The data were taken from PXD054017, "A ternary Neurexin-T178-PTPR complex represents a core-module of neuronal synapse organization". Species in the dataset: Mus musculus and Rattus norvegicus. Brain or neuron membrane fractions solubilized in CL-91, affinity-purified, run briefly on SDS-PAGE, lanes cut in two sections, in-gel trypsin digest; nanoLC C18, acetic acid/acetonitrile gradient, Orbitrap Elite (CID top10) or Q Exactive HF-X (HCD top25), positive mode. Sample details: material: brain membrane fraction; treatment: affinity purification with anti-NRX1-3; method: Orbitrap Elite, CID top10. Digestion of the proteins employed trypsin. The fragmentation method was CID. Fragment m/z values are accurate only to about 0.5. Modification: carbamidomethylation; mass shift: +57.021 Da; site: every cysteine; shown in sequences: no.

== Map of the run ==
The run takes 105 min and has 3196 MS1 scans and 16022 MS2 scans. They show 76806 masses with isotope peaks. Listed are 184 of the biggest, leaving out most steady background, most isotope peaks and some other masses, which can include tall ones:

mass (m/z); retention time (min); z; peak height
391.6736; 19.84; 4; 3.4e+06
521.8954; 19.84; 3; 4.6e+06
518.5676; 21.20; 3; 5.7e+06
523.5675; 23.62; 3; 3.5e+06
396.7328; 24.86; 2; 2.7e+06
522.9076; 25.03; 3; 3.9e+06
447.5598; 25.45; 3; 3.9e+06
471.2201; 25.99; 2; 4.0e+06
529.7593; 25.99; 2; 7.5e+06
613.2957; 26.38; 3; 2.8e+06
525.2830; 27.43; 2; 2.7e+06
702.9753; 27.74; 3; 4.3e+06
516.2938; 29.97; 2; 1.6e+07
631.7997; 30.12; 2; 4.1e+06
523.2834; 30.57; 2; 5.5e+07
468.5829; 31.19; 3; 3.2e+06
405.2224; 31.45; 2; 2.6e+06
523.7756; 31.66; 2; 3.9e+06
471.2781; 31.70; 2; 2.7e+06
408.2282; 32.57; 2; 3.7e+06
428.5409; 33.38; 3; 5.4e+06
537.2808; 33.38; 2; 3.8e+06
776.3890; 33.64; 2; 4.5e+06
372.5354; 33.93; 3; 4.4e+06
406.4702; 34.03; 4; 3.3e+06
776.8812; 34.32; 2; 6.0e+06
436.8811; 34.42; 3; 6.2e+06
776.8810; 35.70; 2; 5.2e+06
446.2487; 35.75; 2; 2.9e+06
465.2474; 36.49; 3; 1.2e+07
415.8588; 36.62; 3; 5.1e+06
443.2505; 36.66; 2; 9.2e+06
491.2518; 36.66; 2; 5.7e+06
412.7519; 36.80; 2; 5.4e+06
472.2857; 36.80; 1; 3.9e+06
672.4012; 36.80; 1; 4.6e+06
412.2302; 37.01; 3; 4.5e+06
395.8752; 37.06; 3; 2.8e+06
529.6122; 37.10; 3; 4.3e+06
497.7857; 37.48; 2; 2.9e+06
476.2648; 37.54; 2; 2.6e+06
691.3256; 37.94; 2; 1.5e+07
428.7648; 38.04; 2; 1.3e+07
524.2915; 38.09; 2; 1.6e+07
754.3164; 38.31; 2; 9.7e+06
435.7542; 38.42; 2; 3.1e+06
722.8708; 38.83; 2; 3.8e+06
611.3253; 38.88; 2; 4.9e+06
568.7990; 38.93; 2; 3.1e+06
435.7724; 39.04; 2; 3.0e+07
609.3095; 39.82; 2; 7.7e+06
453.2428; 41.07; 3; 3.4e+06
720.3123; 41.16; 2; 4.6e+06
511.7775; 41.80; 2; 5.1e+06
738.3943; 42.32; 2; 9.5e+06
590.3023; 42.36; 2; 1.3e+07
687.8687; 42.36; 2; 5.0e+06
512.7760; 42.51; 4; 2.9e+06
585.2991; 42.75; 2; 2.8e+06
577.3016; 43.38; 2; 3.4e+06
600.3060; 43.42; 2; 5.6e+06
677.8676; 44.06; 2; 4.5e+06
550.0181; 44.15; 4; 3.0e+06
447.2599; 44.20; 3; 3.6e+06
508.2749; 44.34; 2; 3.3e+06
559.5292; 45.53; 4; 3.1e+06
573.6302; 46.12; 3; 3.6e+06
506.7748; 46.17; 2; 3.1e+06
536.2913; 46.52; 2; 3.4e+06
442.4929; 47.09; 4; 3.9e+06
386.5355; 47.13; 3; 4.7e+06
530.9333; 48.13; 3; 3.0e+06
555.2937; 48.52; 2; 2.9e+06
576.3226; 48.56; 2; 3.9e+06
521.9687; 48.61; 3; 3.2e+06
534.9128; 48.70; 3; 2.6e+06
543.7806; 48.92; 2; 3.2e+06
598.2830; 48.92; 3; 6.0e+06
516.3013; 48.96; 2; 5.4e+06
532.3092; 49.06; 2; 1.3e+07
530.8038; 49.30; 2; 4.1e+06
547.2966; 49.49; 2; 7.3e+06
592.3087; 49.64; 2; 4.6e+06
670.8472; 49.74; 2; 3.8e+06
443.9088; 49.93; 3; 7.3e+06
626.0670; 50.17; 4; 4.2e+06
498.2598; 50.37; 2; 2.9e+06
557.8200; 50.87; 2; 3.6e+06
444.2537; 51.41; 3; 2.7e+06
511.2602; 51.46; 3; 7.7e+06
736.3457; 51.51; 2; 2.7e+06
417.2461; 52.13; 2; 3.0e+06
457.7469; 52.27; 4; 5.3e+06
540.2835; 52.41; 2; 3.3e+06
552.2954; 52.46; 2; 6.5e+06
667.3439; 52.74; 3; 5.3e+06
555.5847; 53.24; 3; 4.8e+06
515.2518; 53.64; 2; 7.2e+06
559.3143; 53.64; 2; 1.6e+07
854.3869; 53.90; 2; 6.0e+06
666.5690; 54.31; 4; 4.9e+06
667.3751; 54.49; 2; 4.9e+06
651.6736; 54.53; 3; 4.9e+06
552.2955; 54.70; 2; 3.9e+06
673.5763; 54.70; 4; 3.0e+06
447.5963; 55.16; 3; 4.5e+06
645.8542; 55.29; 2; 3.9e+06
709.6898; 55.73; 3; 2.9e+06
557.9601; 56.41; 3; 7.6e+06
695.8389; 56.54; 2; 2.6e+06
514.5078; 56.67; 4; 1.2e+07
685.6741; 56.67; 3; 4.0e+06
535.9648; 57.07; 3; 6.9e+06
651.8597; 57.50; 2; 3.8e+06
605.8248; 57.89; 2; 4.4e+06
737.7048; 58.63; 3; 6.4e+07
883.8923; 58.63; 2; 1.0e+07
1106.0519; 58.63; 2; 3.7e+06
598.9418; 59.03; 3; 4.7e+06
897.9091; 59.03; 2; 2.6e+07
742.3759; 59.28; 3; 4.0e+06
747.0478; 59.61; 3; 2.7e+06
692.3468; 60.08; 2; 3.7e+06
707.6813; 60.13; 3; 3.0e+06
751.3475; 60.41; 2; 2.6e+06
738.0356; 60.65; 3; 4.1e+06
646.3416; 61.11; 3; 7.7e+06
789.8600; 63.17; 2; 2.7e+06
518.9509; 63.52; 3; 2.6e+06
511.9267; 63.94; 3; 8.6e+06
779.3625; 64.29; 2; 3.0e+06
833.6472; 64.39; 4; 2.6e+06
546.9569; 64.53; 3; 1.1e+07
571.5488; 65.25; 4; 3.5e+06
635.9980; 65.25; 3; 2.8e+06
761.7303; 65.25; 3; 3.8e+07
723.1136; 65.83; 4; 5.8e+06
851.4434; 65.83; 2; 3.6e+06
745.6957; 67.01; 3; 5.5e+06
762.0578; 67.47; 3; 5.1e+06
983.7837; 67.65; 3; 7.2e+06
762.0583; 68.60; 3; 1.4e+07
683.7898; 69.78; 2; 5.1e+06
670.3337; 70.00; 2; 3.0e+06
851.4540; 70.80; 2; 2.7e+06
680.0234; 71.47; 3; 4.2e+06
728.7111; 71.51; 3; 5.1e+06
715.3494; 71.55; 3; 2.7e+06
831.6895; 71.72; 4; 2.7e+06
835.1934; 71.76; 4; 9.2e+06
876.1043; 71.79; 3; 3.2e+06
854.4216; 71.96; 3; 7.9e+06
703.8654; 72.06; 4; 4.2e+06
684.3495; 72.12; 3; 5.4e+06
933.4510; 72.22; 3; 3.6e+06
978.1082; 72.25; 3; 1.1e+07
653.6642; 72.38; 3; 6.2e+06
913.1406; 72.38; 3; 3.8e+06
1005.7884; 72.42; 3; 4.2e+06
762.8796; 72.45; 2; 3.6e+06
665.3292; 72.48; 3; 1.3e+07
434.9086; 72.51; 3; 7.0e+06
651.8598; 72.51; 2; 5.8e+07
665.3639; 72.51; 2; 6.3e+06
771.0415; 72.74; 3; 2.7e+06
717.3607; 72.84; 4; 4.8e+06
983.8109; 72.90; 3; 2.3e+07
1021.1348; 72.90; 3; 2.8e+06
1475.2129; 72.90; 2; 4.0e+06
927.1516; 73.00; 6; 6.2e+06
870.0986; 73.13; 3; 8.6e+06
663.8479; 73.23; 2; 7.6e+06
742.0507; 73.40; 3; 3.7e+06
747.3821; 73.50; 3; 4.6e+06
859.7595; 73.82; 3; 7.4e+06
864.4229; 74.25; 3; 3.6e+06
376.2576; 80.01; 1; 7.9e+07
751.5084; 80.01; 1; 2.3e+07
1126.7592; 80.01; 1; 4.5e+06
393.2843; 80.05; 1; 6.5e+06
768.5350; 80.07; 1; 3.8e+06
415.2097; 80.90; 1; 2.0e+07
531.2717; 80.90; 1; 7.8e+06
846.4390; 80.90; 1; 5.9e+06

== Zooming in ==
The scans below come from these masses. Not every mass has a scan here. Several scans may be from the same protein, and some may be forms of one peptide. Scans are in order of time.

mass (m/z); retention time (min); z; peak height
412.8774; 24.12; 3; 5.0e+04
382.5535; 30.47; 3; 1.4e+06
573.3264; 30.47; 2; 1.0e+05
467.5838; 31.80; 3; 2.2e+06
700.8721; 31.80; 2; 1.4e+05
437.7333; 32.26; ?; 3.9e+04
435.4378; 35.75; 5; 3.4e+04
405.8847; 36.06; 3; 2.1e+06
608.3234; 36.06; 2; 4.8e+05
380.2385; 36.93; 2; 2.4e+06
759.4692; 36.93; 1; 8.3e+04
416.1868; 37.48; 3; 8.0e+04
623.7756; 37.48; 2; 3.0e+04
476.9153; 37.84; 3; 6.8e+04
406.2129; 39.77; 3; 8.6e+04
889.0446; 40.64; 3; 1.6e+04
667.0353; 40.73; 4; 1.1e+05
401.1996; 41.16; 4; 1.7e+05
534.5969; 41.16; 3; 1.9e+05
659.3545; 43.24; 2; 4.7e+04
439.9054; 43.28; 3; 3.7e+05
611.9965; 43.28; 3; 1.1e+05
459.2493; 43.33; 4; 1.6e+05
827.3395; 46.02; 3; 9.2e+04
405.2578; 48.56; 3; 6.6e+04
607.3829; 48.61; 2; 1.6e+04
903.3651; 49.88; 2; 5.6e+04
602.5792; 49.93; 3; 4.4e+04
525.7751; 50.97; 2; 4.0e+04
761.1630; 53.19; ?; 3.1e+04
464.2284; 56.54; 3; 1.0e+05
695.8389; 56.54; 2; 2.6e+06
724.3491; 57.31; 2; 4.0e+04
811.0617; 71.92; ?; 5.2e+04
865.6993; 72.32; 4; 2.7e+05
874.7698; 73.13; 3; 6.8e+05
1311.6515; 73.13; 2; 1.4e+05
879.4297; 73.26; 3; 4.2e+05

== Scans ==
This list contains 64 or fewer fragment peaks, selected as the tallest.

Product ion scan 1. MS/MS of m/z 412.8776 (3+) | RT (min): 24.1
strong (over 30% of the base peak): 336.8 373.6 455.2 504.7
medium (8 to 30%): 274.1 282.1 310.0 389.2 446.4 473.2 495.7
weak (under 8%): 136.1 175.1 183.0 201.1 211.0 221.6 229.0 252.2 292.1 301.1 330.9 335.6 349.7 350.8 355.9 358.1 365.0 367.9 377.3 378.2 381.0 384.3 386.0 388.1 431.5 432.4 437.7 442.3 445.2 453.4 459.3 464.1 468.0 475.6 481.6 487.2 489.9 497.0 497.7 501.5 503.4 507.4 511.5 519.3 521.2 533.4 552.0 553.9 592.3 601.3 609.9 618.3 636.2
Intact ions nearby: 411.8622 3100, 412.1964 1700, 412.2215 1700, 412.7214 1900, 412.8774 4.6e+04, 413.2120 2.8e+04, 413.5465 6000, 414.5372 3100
Fragment matches:
y2+ +VR: 274.1
y3+ +D: 389.2
y5+ +N(deam)N: 618.3
y6++ +K: 373.6
y7++ +Y: 455.2
y8++ +V: 504.7
y8+++: 336.8
y7-H2O++: 446.4
y8-H2O++: 495.7
a2+: 201.1
b4-H2O+ or b8-H2O++: 473.2
imm Y: 136.1
ID: EVVYKN(deam)NDVR (secure)

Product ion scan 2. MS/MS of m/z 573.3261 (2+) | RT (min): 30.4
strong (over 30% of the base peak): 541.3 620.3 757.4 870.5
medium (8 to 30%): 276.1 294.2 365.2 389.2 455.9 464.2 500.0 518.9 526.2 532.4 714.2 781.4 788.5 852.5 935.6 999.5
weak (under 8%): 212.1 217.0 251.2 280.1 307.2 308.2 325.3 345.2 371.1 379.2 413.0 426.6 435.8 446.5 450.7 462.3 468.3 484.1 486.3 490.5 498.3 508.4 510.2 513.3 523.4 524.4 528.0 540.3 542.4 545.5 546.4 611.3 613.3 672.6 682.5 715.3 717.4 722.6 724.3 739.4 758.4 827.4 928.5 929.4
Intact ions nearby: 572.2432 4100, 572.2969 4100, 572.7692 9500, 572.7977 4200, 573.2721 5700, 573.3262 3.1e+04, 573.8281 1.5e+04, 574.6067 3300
Fragment matches:
y2+ +FK: 294.2
y3+ +A: 365.2
y4+ +V: 464.2
y6+ +GV: 620.3
y7+ +H: 757.4
y7++: 379.2
y8+ +I: 870.5
y9++ +K: 500.0
b2+ +M(ox)K: 276.1
b3+ +I: 389.2
b4+ +H: 526.2
b6+ +GV: 682.5
b7+ +V: 781.4
b8+ +A: 852.5
b9+ +F: 999.5
y5-NH3+: 546.4
y7-H2O+: 739.4
b3-H2O+: 371.1
a4+: 498.3
y7+ isotope: 758.4
ID: M(ox)KIHGVVAFK (secure)

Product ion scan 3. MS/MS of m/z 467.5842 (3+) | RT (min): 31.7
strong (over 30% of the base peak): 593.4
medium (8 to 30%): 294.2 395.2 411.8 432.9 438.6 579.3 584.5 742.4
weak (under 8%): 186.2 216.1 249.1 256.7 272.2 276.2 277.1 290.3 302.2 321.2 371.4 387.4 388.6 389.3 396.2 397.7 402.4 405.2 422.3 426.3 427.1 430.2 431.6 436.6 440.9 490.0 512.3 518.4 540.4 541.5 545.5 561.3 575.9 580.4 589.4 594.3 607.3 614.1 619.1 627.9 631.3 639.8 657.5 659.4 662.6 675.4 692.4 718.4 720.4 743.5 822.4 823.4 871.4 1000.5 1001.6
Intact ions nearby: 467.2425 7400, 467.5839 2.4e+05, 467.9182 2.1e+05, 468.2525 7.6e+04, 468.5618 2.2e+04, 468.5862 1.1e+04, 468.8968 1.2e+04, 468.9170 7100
Fragment matches:
y2+ +FK: 294.2
y3+ +T: 395.2
y5+ +IA: 579.3
y6+ +Y: 742.4
y7+ +E: 871.4
y8+ +E: 1000.5
y10++ +GK: 593.4
y11++ +K: 657.5
y11+++: 438.6
b2+ +SK: 216.1
b6+: 659.4
b7+ +Y: 822.4
b7++: 411.8
b11++: 627.9
y2-H2O+: 276.2
y5-H2O+: 561.3
y10-H2O++: 584.5
b5-H2O+: 512.3
y11-H2O+++ or y11-NH3+++: 432.9
y3+ isotope: 396.2
y5+ isotope: 580.4
y6+ isotope: 743.5
b7+ isotope: 823.4
y8+ isotope: 1001.6
ID: SKGKEEYIATFK (secure)

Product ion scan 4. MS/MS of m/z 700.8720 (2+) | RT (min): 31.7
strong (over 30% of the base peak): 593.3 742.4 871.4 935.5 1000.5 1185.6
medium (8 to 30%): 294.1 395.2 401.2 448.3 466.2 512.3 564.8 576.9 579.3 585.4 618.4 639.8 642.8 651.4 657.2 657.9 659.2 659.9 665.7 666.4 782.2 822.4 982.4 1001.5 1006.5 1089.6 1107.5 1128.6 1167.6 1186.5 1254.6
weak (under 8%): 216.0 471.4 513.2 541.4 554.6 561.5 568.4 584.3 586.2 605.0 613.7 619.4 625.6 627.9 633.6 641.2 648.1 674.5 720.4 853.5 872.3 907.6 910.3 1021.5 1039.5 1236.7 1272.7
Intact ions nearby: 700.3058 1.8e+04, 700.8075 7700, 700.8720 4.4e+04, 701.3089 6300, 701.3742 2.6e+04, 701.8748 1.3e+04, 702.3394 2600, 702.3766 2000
The same neutral mass as scan 3, in a different charge state and at about the same time. The peaks in common include that scan's y2+, y3+, y5+, y6+, y7+, y8+, y10++ and y11++.
Fragment matches:
y2+ +FK: 294.1
y3+ +T: 395.2
y4+ +A: 466.2
y5+ +I: 579.3
y6+ +Y: 742.4
y7+ +E: 871.4
y8+ +E: 1000.5
y9+ +K: 1128.6
y9++: 564.8
y10+ +G: 1185.6
y10++: 593.3
y11++ +K: 657.2
b2+ +SK: 216.0
b4+ +GK: 401.2
b6+ +EE: 659.2
b7+ +Y: 822.4
b8+ +I: 935.5
b9+ +A: 1006.5
b10+ +T: 1107.5
b11+ +F: 1254.6
b11++: 627.9
y4-H2O+: 448.3
y7-H2O+: 853.5
y8-H2O+: 982.4
y10-H2O+: 1167.6
y10-H2O++: 584.3
b5-H2O+: 512.3
b6-H2O+: 641.2
b10-H2O+: 1089.6
b11-H2O+: 1236.7
y7+ isotope: 872.3
y8+ isotope: 1001.5
y10+ isotope: 1186.5
ID: SKGKEEYIATFK (secure)

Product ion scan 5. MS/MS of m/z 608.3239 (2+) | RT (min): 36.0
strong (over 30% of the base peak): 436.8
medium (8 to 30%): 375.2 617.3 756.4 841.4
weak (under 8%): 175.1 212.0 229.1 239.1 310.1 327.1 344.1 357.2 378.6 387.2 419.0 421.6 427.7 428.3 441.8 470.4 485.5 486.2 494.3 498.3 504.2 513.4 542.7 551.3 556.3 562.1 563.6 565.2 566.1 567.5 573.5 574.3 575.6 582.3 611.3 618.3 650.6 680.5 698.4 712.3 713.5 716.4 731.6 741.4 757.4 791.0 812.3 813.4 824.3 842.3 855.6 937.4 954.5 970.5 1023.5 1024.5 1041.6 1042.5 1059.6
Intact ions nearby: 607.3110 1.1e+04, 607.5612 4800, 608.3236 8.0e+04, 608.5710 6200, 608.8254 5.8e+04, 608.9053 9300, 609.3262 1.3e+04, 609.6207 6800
Fragment matches:
y1+ +R: 175.1
y3+ +LS: 375.2
y4+ +E: 504.2
y5+ +L: 617.3
y6++ +R: 387.2
y7++ +V: 436.8
y8++ +D: 494.3
y9++ +N: 551.3
b6+: 712.3
b7+ +E: 841.4
b8+ +L: 954.5
b9+ +S: 1041.6
y3-H2O+: 357.2
y4-H2O+: 486.2
y6-NH3+: 756.4
y7-NH3+: 855.6
y8-NH3+: 970.5
b5-NH3+: 582.3
b7-NH3+: 824.3
b9-H2O+: 1023.5
y5+ isotope: 618.3
y6-NH3+ isotope: 757.4
b7+ isotope: 842.3
b9+ isotope: 1042.5
ID: NNDVRLELSR (secure)

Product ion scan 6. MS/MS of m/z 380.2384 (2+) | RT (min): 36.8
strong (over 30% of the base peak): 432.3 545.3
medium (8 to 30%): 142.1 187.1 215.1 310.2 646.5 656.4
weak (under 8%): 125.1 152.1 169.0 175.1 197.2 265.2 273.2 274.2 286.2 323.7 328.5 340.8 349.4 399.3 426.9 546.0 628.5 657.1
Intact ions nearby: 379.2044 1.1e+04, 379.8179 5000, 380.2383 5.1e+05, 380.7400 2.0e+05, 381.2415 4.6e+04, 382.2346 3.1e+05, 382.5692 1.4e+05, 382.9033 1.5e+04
Fragment matches:
y1+ +R: 175.1
y4+ +ASV: 432.3
y5+ +L: 545.3
y5++: 273.2
y6+ +T: 646.5
b2+ +LT: 215.1
b4+ +LA: 399.3
b2-H2O+: 197.2
b3-H2O+: 310.2
a2+: 187.1
ID: LTLASVR (secure)

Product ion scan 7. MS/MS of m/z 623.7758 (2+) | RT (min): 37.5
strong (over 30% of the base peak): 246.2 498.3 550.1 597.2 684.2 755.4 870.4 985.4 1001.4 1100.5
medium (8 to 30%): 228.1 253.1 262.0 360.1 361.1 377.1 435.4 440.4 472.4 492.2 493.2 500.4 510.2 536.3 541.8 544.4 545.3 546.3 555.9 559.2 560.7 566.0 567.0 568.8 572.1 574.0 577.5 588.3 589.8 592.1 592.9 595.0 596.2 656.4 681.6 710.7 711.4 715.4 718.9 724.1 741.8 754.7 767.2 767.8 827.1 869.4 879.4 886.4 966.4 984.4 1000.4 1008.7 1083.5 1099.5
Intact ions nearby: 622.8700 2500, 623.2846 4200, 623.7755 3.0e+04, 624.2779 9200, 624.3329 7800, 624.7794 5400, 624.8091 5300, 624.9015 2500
Fragment matches:
y2+ +VK: 246.2
y3+ +D: 361.1
y4+ +H: 498.3
y5+ +W: 684.2
y6+ +A: 755.4
y7+ +N(deam): 870.4
y8+ +D: 985.4
y9+ +N: 1099.5
y9++: 550.1
b2+ +FN: 262.0
b3+ +D: 377.1
b4+ +N(deam): 492.2
b7+ +AWH: 886.4
b8+ +D: 1001.4
b9+ +V: 1100.5
b3-NH3+: 360.1
b8-NH3+: 984.4
b9-NH3+: 1083.5
ID: FNDN(deam)AWHDVK (secure)

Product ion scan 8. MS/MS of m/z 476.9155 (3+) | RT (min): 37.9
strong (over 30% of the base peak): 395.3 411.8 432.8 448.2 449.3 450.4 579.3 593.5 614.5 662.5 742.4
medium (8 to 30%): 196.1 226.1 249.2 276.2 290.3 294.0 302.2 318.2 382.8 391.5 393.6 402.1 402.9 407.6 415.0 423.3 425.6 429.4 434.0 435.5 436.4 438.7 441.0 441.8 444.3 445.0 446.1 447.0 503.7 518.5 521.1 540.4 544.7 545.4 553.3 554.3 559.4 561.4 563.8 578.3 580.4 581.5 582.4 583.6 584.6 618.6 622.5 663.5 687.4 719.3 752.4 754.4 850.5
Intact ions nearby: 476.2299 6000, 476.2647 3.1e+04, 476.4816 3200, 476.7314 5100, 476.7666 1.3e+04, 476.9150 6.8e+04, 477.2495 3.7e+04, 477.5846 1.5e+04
Fragment matches:
y2+ +FK: 294.0
y3+ +T: 395.3
y5+ +IA: 579.3
y6+ +Y: 742.4
y10++: 593.5
b6+: 687.4
b7+ +Y: 850.5
b7++: 425.6
y2-H2O+: 276.2
b2-H2O+: 226.1
y11+++ or y4-H2O+: 448.2
y5+ isotope: 580.4
ID: SK(fo)GKEEYIATFK (uncertain) / (fo)-SKGKEEYIATFK (outside chance) / S(fo)KGKEEYIATFK (outside chance)

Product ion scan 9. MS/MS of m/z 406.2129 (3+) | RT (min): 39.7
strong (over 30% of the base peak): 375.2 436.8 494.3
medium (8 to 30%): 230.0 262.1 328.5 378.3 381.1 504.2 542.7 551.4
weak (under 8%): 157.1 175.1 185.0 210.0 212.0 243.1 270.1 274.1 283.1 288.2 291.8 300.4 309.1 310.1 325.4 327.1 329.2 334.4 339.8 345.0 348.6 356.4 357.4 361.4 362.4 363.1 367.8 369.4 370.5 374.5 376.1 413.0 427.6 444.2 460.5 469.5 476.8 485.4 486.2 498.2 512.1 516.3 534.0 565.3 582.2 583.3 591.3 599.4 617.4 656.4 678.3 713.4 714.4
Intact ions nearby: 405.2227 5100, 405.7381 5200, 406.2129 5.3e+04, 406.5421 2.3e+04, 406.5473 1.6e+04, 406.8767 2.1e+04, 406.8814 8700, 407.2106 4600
Relative to scan 5, this peptide measures about 0.98 Da heavier. The peaks in common include scan 5's y1+, y3+, y4+, y5+, y7++, y8++ and y9++.
Fragment matches:
y1+ +R: 175.1
y2+ +S: 262.1
y3+ +L: 375.2
y4+ +E: 504.2
y5+ +L: 617.4
y5++: 309.1
y7++ +VR: 436.8
y8++ +D: 494.3
y9++ +N: 551.4
b2+ +N(deam)N: 230.0
b3+ +D: 345.0
b4+ +V: 444.2
b6+ +RL: 713.4
y1-H2O+: 157.1
y6-H2O++: 378.3
b2-H2O+: 212.0
b3-H2O+: 327.1
y9-NH3++ or y9-H2O++: 542.7
y3+ isotope: 376.1
ID: N(deam)NDVRLELSR (favoured) / NN(deam)DVRLELSR (outside chance)

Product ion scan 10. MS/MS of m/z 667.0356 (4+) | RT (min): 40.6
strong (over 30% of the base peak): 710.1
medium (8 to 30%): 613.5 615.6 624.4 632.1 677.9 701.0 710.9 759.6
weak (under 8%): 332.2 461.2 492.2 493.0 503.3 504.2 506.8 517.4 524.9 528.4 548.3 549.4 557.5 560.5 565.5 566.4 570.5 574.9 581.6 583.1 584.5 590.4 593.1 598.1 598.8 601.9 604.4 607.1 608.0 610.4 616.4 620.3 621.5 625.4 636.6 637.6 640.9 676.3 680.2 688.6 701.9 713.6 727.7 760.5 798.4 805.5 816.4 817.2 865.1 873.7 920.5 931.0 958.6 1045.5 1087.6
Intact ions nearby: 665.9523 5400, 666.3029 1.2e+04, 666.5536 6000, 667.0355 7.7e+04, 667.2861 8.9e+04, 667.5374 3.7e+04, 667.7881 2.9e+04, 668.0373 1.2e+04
Fragment matches:
y3+ +QGK: 332.2
y7+: 798.4
y10++ +AHL: 560.5
y13++ +EGL: 710.1
y14++ +V: 759.6
y15++ +N: 816.4
y16++ +N: 873.7
b5+: 548.3
b7+ +QE: 805.5
b8+ +D: 920.5
b10++ +NN: 574.9
b11++ +V: 624.4
b5+ isotope: 549.4
ID: GKDCSQEDNNVEGLAHLM(ox)M(ox)GDQGK (secure)

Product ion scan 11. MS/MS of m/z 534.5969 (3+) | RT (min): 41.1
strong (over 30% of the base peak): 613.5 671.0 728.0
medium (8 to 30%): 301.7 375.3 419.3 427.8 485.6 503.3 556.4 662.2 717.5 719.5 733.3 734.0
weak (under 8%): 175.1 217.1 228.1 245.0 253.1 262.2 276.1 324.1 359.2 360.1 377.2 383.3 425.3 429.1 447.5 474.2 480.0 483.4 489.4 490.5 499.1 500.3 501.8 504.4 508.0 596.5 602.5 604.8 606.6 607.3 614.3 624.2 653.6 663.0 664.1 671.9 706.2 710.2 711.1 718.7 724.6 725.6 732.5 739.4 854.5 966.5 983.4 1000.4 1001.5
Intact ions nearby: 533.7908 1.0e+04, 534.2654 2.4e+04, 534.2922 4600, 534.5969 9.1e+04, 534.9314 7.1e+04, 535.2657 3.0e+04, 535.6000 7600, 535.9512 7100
Relative to scan 7, the neutral mass is about 355.23 Da heavier. Shared peaks include that scan's b2+ and b3+. Shifted by that mass, divided by the ion's charge: scan 7's y9++ to 728.0 (y12++ here).
Fragment matches:
y1+ +R: 175.1
y2+ +T: 276.1
y3+ +V: 375.3
y4+ +K: 503.3
y5+ +V: 602.5
y5++: 301.7
y6+ +D: 717.5
y7+ +H: 854.5
y7++: 427.8
y9++ +AW: 556.4
y10++ +N: 613.5
y11++ +D: 671.0
y12++ +N: 728.0
y12+++: 485.6
b2+ +FN: 262.2
b3+ +D: 377.2
b8+: 1000.4
b4-NH3+: 474.2
b8-NH3+: 983.4
y11-H2O++ or y11-NH3++: 662.2
y4+ isotope: 504.4
y6+ isotope: 718.7
b8+ isotope: 1001.5
ID: FNDNAWHDVKVTR (secure)

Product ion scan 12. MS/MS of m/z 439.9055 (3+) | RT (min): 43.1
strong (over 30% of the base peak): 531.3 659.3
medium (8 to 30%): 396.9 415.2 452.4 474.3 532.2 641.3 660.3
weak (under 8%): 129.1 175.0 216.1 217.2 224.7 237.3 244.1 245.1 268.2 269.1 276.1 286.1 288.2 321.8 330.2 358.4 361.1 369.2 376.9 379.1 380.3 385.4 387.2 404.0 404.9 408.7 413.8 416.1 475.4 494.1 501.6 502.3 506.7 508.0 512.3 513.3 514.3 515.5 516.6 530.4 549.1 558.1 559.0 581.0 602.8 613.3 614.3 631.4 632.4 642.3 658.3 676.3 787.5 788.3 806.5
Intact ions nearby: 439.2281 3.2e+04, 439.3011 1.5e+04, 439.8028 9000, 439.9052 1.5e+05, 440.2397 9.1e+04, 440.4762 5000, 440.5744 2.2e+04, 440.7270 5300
Fragment matches:
y1+ +R: 175.0
y2+ +I: 288.2
y3+ +W: 474.3
y4+ +G: 531.3
y6+ +FK: 806.5
y7++ +P: 452.4
y9+++ +RE: 396.9
b2+ +ER: 286.1
b3+ +E: 415.2
b4+ +P: 512.3
b6+ +FK: 787.5
b5-H2O+: 641.3
a3+: 387.2
y5+ or b5+: 659.3
b3+ isotope: 416.1
y3+ isotope: 475.4
y4+ isotope: 532.2
b6+ isotope: 788.3
ID: EREPFKGWIR (secure)

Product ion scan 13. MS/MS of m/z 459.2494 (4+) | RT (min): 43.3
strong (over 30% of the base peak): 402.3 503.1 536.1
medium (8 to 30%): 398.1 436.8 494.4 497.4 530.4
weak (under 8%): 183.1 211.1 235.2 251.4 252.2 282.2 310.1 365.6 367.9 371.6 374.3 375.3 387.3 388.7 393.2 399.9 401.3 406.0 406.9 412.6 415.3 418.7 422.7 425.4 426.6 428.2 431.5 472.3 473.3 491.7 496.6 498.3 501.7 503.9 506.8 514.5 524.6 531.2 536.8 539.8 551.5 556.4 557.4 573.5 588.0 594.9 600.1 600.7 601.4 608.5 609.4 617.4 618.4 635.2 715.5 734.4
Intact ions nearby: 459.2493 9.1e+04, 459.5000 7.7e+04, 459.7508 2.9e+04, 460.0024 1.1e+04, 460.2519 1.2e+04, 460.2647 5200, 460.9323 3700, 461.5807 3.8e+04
Relative to scan 5, the neutral mass is about 618.34 Da heavier. Shared peaks include that scan's y3+, y7++, y8++ and y9++.
Fragment matches:
y3+ +LSR: 375.3
y7++: 436.8
y8++ +D: 494.4
y9++ +N: 551.5
y10++ +N: 608.5
y12+++ +YK: 503.1
y13+++ +V: 536.1
b2-H2O+: 211.1
y13-H2O+++ or y13-NH3+++: 530.4
ID: EVVYKNNDVRLELSR (secure)

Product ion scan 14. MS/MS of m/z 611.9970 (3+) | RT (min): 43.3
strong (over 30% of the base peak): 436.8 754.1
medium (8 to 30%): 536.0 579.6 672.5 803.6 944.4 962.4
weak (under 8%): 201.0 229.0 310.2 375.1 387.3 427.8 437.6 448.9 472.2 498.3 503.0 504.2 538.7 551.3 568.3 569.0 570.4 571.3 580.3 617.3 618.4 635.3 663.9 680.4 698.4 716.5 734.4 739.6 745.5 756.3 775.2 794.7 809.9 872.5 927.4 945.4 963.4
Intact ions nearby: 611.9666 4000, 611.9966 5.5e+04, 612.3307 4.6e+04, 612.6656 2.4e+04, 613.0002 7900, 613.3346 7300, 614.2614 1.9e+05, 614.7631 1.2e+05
The same neutral mass as scan 13, at another charge and at about the same time. Recurring here: that scan's y3+, y7++, y9++, y12+++ and y13+++.
Fragment matches:
y3+ +LSR: 375.1
y5+ +LE: 617.3
y7++ +VR: 436.8
y9++ +ND: 551.3
y11++ +KN: 672.5
y12++ +Y: 754.1
y12+++: 503.0
y13++ +V: 803.6
y13+++: 536.0
y14+++ +V: 569.0
b8+: 962.4
y7-H2O++: 427.8
b8-H2O+: 944.4
y5+ isotope: 618.4
b8+ isotope: 963.4
ID: EVVYKNNDVRLELSR (secure)

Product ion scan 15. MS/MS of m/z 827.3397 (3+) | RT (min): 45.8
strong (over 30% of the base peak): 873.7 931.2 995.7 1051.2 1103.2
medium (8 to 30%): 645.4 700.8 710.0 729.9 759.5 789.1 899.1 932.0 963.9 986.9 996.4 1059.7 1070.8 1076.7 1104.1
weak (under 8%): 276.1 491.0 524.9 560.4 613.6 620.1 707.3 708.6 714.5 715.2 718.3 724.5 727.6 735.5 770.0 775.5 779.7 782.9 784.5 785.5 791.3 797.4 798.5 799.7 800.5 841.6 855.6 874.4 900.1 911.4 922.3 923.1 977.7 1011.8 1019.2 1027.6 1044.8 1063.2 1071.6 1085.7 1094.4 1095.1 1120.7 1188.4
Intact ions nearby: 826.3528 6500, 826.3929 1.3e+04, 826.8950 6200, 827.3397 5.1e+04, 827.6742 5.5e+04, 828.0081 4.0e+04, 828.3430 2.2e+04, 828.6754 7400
Against scan 10, the neutral mass is about 185.12 Da lighter. Recurring here: scan 10's y7+, y13++, y14++ and y16++. Moved by the same mass: scan 10's b7+ to 620.1 (b5+ here).
Fragment matches:
y7+: 798.5
y8+ +L: 911.4
y12++: 645.4
y13++ +E: 710.0
y14++ +V: 759.5
y16++ +NN: 873.7
y17++ +D: 931.2
y18++ +E: 995.7
y19++ +Q: 1059.7
y20++ +S: 1103.2
y21+++ +C: 789.1
b2+ +DC: 276.1
b4+ +SQ: 491.0
b5+ +E: 620.1
y20-H2O+++: 729.9
b6-NH3+: 718.3
y13-H2O++ or y19-H2O+++: 700.8
y18-H2O++ or y18-NH3++: 986.9
ID: DCSQEDNNVEGLAHLM(ox)M(ox)GDQGK (secure)

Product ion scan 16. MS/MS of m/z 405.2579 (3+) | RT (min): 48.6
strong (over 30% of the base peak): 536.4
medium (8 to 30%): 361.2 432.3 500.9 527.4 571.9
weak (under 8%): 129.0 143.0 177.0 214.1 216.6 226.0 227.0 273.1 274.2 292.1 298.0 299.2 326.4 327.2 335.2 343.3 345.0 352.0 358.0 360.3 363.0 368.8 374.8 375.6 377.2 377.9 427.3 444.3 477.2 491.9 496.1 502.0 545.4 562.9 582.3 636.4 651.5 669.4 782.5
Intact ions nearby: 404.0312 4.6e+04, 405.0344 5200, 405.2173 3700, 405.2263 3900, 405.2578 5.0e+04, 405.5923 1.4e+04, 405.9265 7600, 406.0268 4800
Relative to scan 6, this peptide measures about 454.29 Da heavier. The peaks in common include that scan's y4+ and y5+. Shifted by that mass: scan 6's b2+ to 669.4 (b7+ here).
Fragment matches:
y3+ +SVR: 361.2
y4+ +A: 432.3
y4++: 216.6
y5+ +L: 545.4
y8++ +KLT: 444.3
y9++ +L: 500.9
y10++ +A: 536.4
y11++ +A: 571.9
b2+ +AA: 143.0
b4+ +AL: 327.2
b7+ +KLT: 669.4
b8+ +L: 782.5
y9-H2O++: 491.9
y5-H2O+ or y10-H2O++: 527.4
ID: AAALKLTLASVR (secure)

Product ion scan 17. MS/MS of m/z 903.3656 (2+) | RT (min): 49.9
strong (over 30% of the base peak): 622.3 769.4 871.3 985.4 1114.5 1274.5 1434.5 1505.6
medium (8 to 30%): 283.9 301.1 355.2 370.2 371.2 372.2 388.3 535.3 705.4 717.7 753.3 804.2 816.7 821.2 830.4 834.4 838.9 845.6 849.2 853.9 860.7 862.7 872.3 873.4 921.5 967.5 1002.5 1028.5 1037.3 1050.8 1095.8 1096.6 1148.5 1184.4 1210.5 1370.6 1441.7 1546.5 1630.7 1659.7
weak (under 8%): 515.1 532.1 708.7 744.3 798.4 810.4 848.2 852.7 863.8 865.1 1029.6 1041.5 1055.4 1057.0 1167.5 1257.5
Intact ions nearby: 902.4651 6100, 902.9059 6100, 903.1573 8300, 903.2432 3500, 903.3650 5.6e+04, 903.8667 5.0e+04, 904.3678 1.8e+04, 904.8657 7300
Fragment matches:
y3+ +QLK: 388.3
y4+ +F: 535.3
y5+ +S: 622.3
y6+ +M(ox): 769.4
y8+ +SE: 985.4
y9+ +E: 1114.5
y10+ +C: 1274.5
y11+ +C: 1434.5
y11++: 717.7
y12+ +A: 1505.6
y12++: 753.3
y13++ +N: 810.4
b2+ +WN: 301.1
b3+ +A: 372.2
b4+ +C: 532.1
b6+ +CE: 821.2
b8+ +SE: 1037.3
b9+ +M(ox): 1184.4
b12+ +SFQ: 1546.5
b13+ +L: 1659.7
y3-H2O+: 370.2
y3-NH3+: 371.2
y8-H2O+: 967.5
y10-NH3+: 1257.5
y11-H2O++: 708.7
y12-H2O++: 744.3
b3-NH3+: 355.2
b4-NH3+: 515.1
b6-NH3+: 804.2
b9-NH3+: 1167.5
ID: WNACCESEM(ox)SFQLK (secure)

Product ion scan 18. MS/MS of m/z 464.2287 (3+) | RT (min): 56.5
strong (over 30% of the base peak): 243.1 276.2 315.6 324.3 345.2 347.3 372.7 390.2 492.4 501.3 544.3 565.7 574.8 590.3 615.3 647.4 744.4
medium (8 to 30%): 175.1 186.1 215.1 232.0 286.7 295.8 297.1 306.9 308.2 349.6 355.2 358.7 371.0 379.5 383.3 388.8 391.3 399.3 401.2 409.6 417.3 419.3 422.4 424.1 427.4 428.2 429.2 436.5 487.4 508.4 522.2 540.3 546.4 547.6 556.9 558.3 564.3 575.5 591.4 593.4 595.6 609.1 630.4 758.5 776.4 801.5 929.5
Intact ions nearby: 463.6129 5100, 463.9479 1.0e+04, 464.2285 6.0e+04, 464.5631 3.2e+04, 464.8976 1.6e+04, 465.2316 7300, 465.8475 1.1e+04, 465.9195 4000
Fragment matches:
y1+ +R: 175.1
y2+ +T: 276.2
y4+ +QW: 590.3
y4++: 295.8
y5+ +G: 647.4
y5++: 324.3
y6+ +E: 776.4
y6++: 388.8
y9++ +PGA: 501.3
y10++ +F: 574.8
b2+ +LE: 243.1
b3+ +F: 390.2
b5+ +PG: 544.3
b6+ +A: 615.3
b6++: 308.2
b7+ +E: 744.4
b7++: 372.7
b8+ +G: 801.5
b8++: 401.2
b9+ +Q: 929.5
b10++ +W: 558.3
b11++ +T: 609.1
a2+: 215.1
b3+ isotope: 391.3
y4+ isotope: 591.4
ID: LEFPGAEGQWTR (secure)

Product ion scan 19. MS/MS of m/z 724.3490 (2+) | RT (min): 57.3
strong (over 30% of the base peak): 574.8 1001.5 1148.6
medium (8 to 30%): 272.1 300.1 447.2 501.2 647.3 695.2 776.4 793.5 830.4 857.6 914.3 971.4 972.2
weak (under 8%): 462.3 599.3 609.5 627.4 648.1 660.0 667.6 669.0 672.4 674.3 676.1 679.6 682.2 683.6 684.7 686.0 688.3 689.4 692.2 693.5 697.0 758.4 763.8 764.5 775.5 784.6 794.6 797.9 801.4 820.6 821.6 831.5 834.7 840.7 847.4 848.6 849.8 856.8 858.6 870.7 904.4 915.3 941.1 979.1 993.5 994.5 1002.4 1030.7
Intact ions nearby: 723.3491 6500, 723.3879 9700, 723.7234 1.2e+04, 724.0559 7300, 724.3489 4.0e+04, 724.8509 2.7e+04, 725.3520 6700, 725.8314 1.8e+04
Against scan 18, this peptide measures about 57.02 Da heavier. Recurring here: that scan's y5+, y6+, y9++ and y10++. Moved by the same mass: that scan's b2+ to 300.1 (b3+ here), b3+ to 447.2 (b4+ here), b6+ to 672.4 (b7+ here), b7+ to 801.4 (b8+ here).
Fragment matches:
y3+ +WTR: 462.3
y5+ +GQ: 647.3
y6+ +E: 776.4
y7+ +A: 847.4
y8+ +G: 904.4
y9+ +P: 1001.5
y9++: 501.2
y10+ +F: 1148.6
y10++: 574.8
b3+ +GLE: 300.1
b4+ +F: 447.2
b7+ +PGA: 672.4
b8+ +E: 801.4
y6-H2O+: 758.4
a3+: 272.1
a9+ or y7-NH3+: 830.4
y7+ isotope: 848.6
y9+ isotope: 1002.4
ID: GLEFPGAEGQWTR (secure)

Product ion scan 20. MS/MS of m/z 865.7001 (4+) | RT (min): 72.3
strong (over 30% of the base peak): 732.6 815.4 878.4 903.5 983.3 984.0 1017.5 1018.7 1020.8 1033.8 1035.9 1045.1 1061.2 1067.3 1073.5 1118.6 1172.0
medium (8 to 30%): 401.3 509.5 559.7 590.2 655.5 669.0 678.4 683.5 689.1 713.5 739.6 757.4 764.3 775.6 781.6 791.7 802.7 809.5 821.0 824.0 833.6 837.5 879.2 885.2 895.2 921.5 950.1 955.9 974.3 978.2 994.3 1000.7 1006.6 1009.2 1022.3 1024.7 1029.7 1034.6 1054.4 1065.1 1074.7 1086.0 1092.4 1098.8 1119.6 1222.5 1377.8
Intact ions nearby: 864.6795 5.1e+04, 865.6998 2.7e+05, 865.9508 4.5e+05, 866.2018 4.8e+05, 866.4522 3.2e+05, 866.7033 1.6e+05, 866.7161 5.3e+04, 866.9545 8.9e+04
Fragment matches:
y7+: 791.7
y9+ +PE: 1017.5
y9++: 509.5
y10+ +T: 1118.6
b13++: 713.5
b16++ +TLD: 878.4
b18++ +PI: 983.3
b19++ +T: 1033.8
b21++ +FE: 1172.0
b21+++: 781.6
b22++ +T: 1222.5
b22+++: 815.4
y12-NH3+: 1377.8
b19-H2O++: 1024.7
y9+ isotope: 1018.7
y10+ isotope: 1119.6
ID: IHGVVAFKCENVATLDPITFETPESFISLPK (probable)

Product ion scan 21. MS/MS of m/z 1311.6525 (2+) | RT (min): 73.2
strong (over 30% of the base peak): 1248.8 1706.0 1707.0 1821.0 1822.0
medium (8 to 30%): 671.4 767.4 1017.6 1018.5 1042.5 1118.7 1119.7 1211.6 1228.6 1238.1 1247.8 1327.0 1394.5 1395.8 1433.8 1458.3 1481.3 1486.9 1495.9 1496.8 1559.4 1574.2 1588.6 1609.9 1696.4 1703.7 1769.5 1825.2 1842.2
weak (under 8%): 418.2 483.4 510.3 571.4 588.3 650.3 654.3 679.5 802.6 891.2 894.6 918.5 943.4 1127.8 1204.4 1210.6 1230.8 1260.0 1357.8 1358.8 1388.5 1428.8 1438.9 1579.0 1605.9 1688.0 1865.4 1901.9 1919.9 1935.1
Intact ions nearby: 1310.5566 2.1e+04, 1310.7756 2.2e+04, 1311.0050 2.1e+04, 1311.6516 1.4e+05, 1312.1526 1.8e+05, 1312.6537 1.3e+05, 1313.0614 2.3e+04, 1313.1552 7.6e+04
Fragment matches:
y9+: 1017.6
y10+ +T: 1118.7
y11+ +E: 1247.8
y13+ +TF: 1495.9
y15+ +PI: 1706.0
y16+ +D: 1821.0
b3+ +CE(me)N: 418.2
b5+ +VA: 588.3
b7+ +TL: 802.6
b11+: 1228.6
b14+ +FET: 1605.9
y11-NH3+: 1230.8
y15-H2O+: 1688.0
b5-NH3+: 571.4
b6-H2O+: 671.4
b11-H2O+: 1210.6
b11-NH3+: 1211.6
b12-H2O+: 1357.8
b17-NH3+: 1901.9
y9+ isotope: 1018.5
y10+ isotope: 1119.7
ID: CE(me)NVATLDPITFETPESFISLPK (uncertain)

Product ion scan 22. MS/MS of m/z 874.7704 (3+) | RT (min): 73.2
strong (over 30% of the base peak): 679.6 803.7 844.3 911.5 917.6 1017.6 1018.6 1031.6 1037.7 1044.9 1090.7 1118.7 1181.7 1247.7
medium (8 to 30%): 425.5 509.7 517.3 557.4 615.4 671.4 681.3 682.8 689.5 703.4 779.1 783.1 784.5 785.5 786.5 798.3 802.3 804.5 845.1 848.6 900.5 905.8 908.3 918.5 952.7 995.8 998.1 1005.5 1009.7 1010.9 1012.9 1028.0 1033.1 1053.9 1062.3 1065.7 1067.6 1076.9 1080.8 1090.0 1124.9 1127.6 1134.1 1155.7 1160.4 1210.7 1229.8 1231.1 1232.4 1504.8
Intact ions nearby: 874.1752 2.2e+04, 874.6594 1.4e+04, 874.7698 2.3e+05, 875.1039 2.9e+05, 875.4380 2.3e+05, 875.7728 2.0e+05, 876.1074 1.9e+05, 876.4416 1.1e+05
Relative to scan 20, this peptide measures about 837.48 Da lighter. The peaks in common include that scan's y9+ and y10+. Moved by the same mass, divided by the ion's charge: that scan's b22++ to 803.7 (b14++ here).
Fragment matches:
y5+: 557.4
y9+: 1017.6
y10+ +T: 1118.7
y11+ +E: 1247.7
y19++: 1053.9
y21++ +NV: 1160.4
b4+: 517.3
b7+ +ATL: 802.3
b8+ +D: 917.6
b10+ +PI: 1127.6
b13+ +TFE: 1504.8
b14++ +T: 803.7
b6-H2O+: 671.4
b7-H2O+: 784.5
b8-NH3+: 900.5
b12-H2O++: 679.6
b22-H2O++ or y11-H2O+: 1229.8
b8+ isotope: 918.5
y9+ isotope: 1018.6
ID: CE(me)NVATLDPITFETPESFISLPK (probable)

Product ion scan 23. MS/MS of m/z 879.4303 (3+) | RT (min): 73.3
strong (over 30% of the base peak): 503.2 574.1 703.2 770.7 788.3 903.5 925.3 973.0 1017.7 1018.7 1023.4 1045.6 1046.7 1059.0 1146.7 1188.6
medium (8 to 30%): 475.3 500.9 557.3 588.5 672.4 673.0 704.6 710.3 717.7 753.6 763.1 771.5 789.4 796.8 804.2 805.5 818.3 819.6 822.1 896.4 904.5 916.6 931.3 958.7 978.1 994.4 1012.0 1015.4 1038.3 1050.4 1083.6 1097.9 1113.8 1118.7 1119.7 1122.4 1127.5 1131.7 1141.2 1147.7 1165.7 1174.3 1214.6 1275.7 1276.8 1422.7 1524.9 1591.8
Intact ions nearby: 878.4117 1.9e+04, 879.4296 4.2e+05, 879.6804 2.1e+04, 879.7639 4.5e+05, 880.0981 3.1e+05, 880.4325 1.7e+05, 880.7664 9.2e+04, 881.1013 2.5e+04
Fragment matches:
y5+: 557.3
y6+ +F: 704.6
y7+ +S(fo): 819.6
y9+ +PE: 1045.6
y10+ +T: 1146.7
y11+ +E: 1275.7
y12+ +F: 1422.7
y16++: 925.3
y21++: 1174.3
b4+: 503.2
b7+ +ATL: 788.3
b8+ +D: 903.5
b10+ +PI: 1113.8
b11+ +T: 1214.6
b14+ +FET: 1591.8
b14++: 796.8
y13-H2O++: 753.6
b12-H2O++: 672.4
b20-H2O++: 1131.7
b5+ or y10++: 574.1
b7+ isotope: 789.4
b8+ isotope: 904.5
y9+ isotope: 1046.7
y10+ isotope: 1147.7
y11+ isotope: 1276.8
ID: CENVATLDPITFETPES(fo)FISLPK (favoured) / CENVATLDPITFETPESFIS(fo)LPK (outside chance)

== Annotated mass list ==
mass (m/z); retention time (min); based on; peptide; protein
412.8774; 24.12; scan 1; EVVYKN(deam)NDVR; Nrxn1
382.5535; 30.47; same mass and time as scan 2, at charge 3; M(ox)KIHGVVAFK; Nrxn1
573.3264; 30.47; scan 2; M(ox)KIHGVVAFK; Nrxn1
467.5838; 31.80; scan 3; SKGKEEYIATFK; Nrxn1
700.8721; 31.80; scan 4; SKGKEEYIATFK; Nrxn1
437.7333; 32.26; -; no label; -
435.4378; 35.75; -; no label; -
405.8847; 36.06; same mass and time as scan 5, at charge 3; NNDVRLELSR; Nrxn1
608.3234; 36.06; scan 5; NNDVRLELSR; Nrxn1
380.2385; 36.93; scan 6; LTLASVR; Nrxn1
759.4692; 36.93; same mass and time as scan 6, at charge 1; LTLASVR; Nrxn1
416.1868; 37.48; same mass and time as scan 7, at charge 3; FNDN(deam)AWHDVK; Nrxn1 (or a close relative)
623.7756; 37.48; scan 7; FNDN(deam)AWHDVK; Nrxn1 (or a close relative)
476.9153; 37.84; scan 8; SK(fo)GKEEYIATFK (site uncertain); Nrxn1
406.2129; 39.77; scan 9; N(deam)NDVRLELSR (site uncertain); Nrxn1
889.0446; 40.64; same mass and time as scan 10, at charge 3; GKDCSQEDNNVEGLAHLM(ox)M(ox)GDQGK; Nrxn1
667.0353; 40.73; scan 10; GKDCSQEDNNVEGLAHLM(ox)M(ox)GDQGK; Nrxn1
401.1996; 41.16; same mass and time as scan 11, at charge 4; FNDNAWHDVKVTR; Nrxn1 (or a close relative)
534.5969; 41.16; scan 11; FNDNAWHDVKVTR; Nrxn1 (or a close relative)
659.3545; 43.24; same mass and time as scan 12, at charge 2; EREPFKGWIR; Nrxn1
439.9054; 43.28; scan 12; EREPFKGWIR; Nrxn1
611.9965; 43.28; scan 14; EVVYKNNDVRLELSR; Nrxn1
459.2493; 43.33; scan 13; EVVYKNNDVRLELSR; Nrxn1
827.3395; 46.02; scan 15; DCSQEDNNVEGLAHLM(ox)M(ox)GDQGK; Nrxn1
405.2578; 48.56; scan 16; AAALKLTLASVR; Nrxn1
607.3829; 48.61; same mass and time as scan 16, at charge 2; AAALKLTLASVR; Nrxn1
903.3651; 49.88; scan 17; WNACCESEM(ox)SFQLK; Nrxn1
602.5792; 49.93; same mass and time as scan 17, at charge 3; WNACCESEM(ox)SFQLK; Nrxn1
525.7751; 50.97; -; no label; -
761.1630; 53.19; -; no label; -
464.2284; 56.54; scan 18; LEFPGAEGQWTR; Nrxn1
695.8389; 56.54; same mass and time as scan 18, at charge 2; LEFPGAEGQWTR; Nrxn1
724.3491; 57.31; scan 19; GLEFPGAEGQWTR; Nrxn1
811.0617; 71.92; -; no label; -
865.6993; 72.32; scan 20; IHGVVAFKCENVATLDPITFETPESFISLPK; Nrxn1
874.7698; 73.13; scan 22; CE(me)NVATLDPITFETPESFISLPK; Nrxn1
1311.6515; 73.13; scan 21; CE(me)NVATLDPITFETPESFISLPK (only a guess); Nrxn1, if the peptide is right
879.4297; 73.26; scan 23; CENVATLDPITFETPES(fo)FISLPK (site uncertain); Nrxn1

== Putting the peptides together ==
- Scans 1, 2, 3, 4, 5, 6, 7, 8, 9, 10, 11, 12, 13, 14, 15, 16, 17, 18, 19, 20, 22 and 23: 17 peptides of Neurexin-1 (Nrxn1, Q9CS84). These scans cover residues 30-42, 46-59, 164-185, 252-287, 362-374, 447-461 and 470-502 of its 1514 residues. 2 of the peptides could also come from a close relative. Scan 21 may belong here too.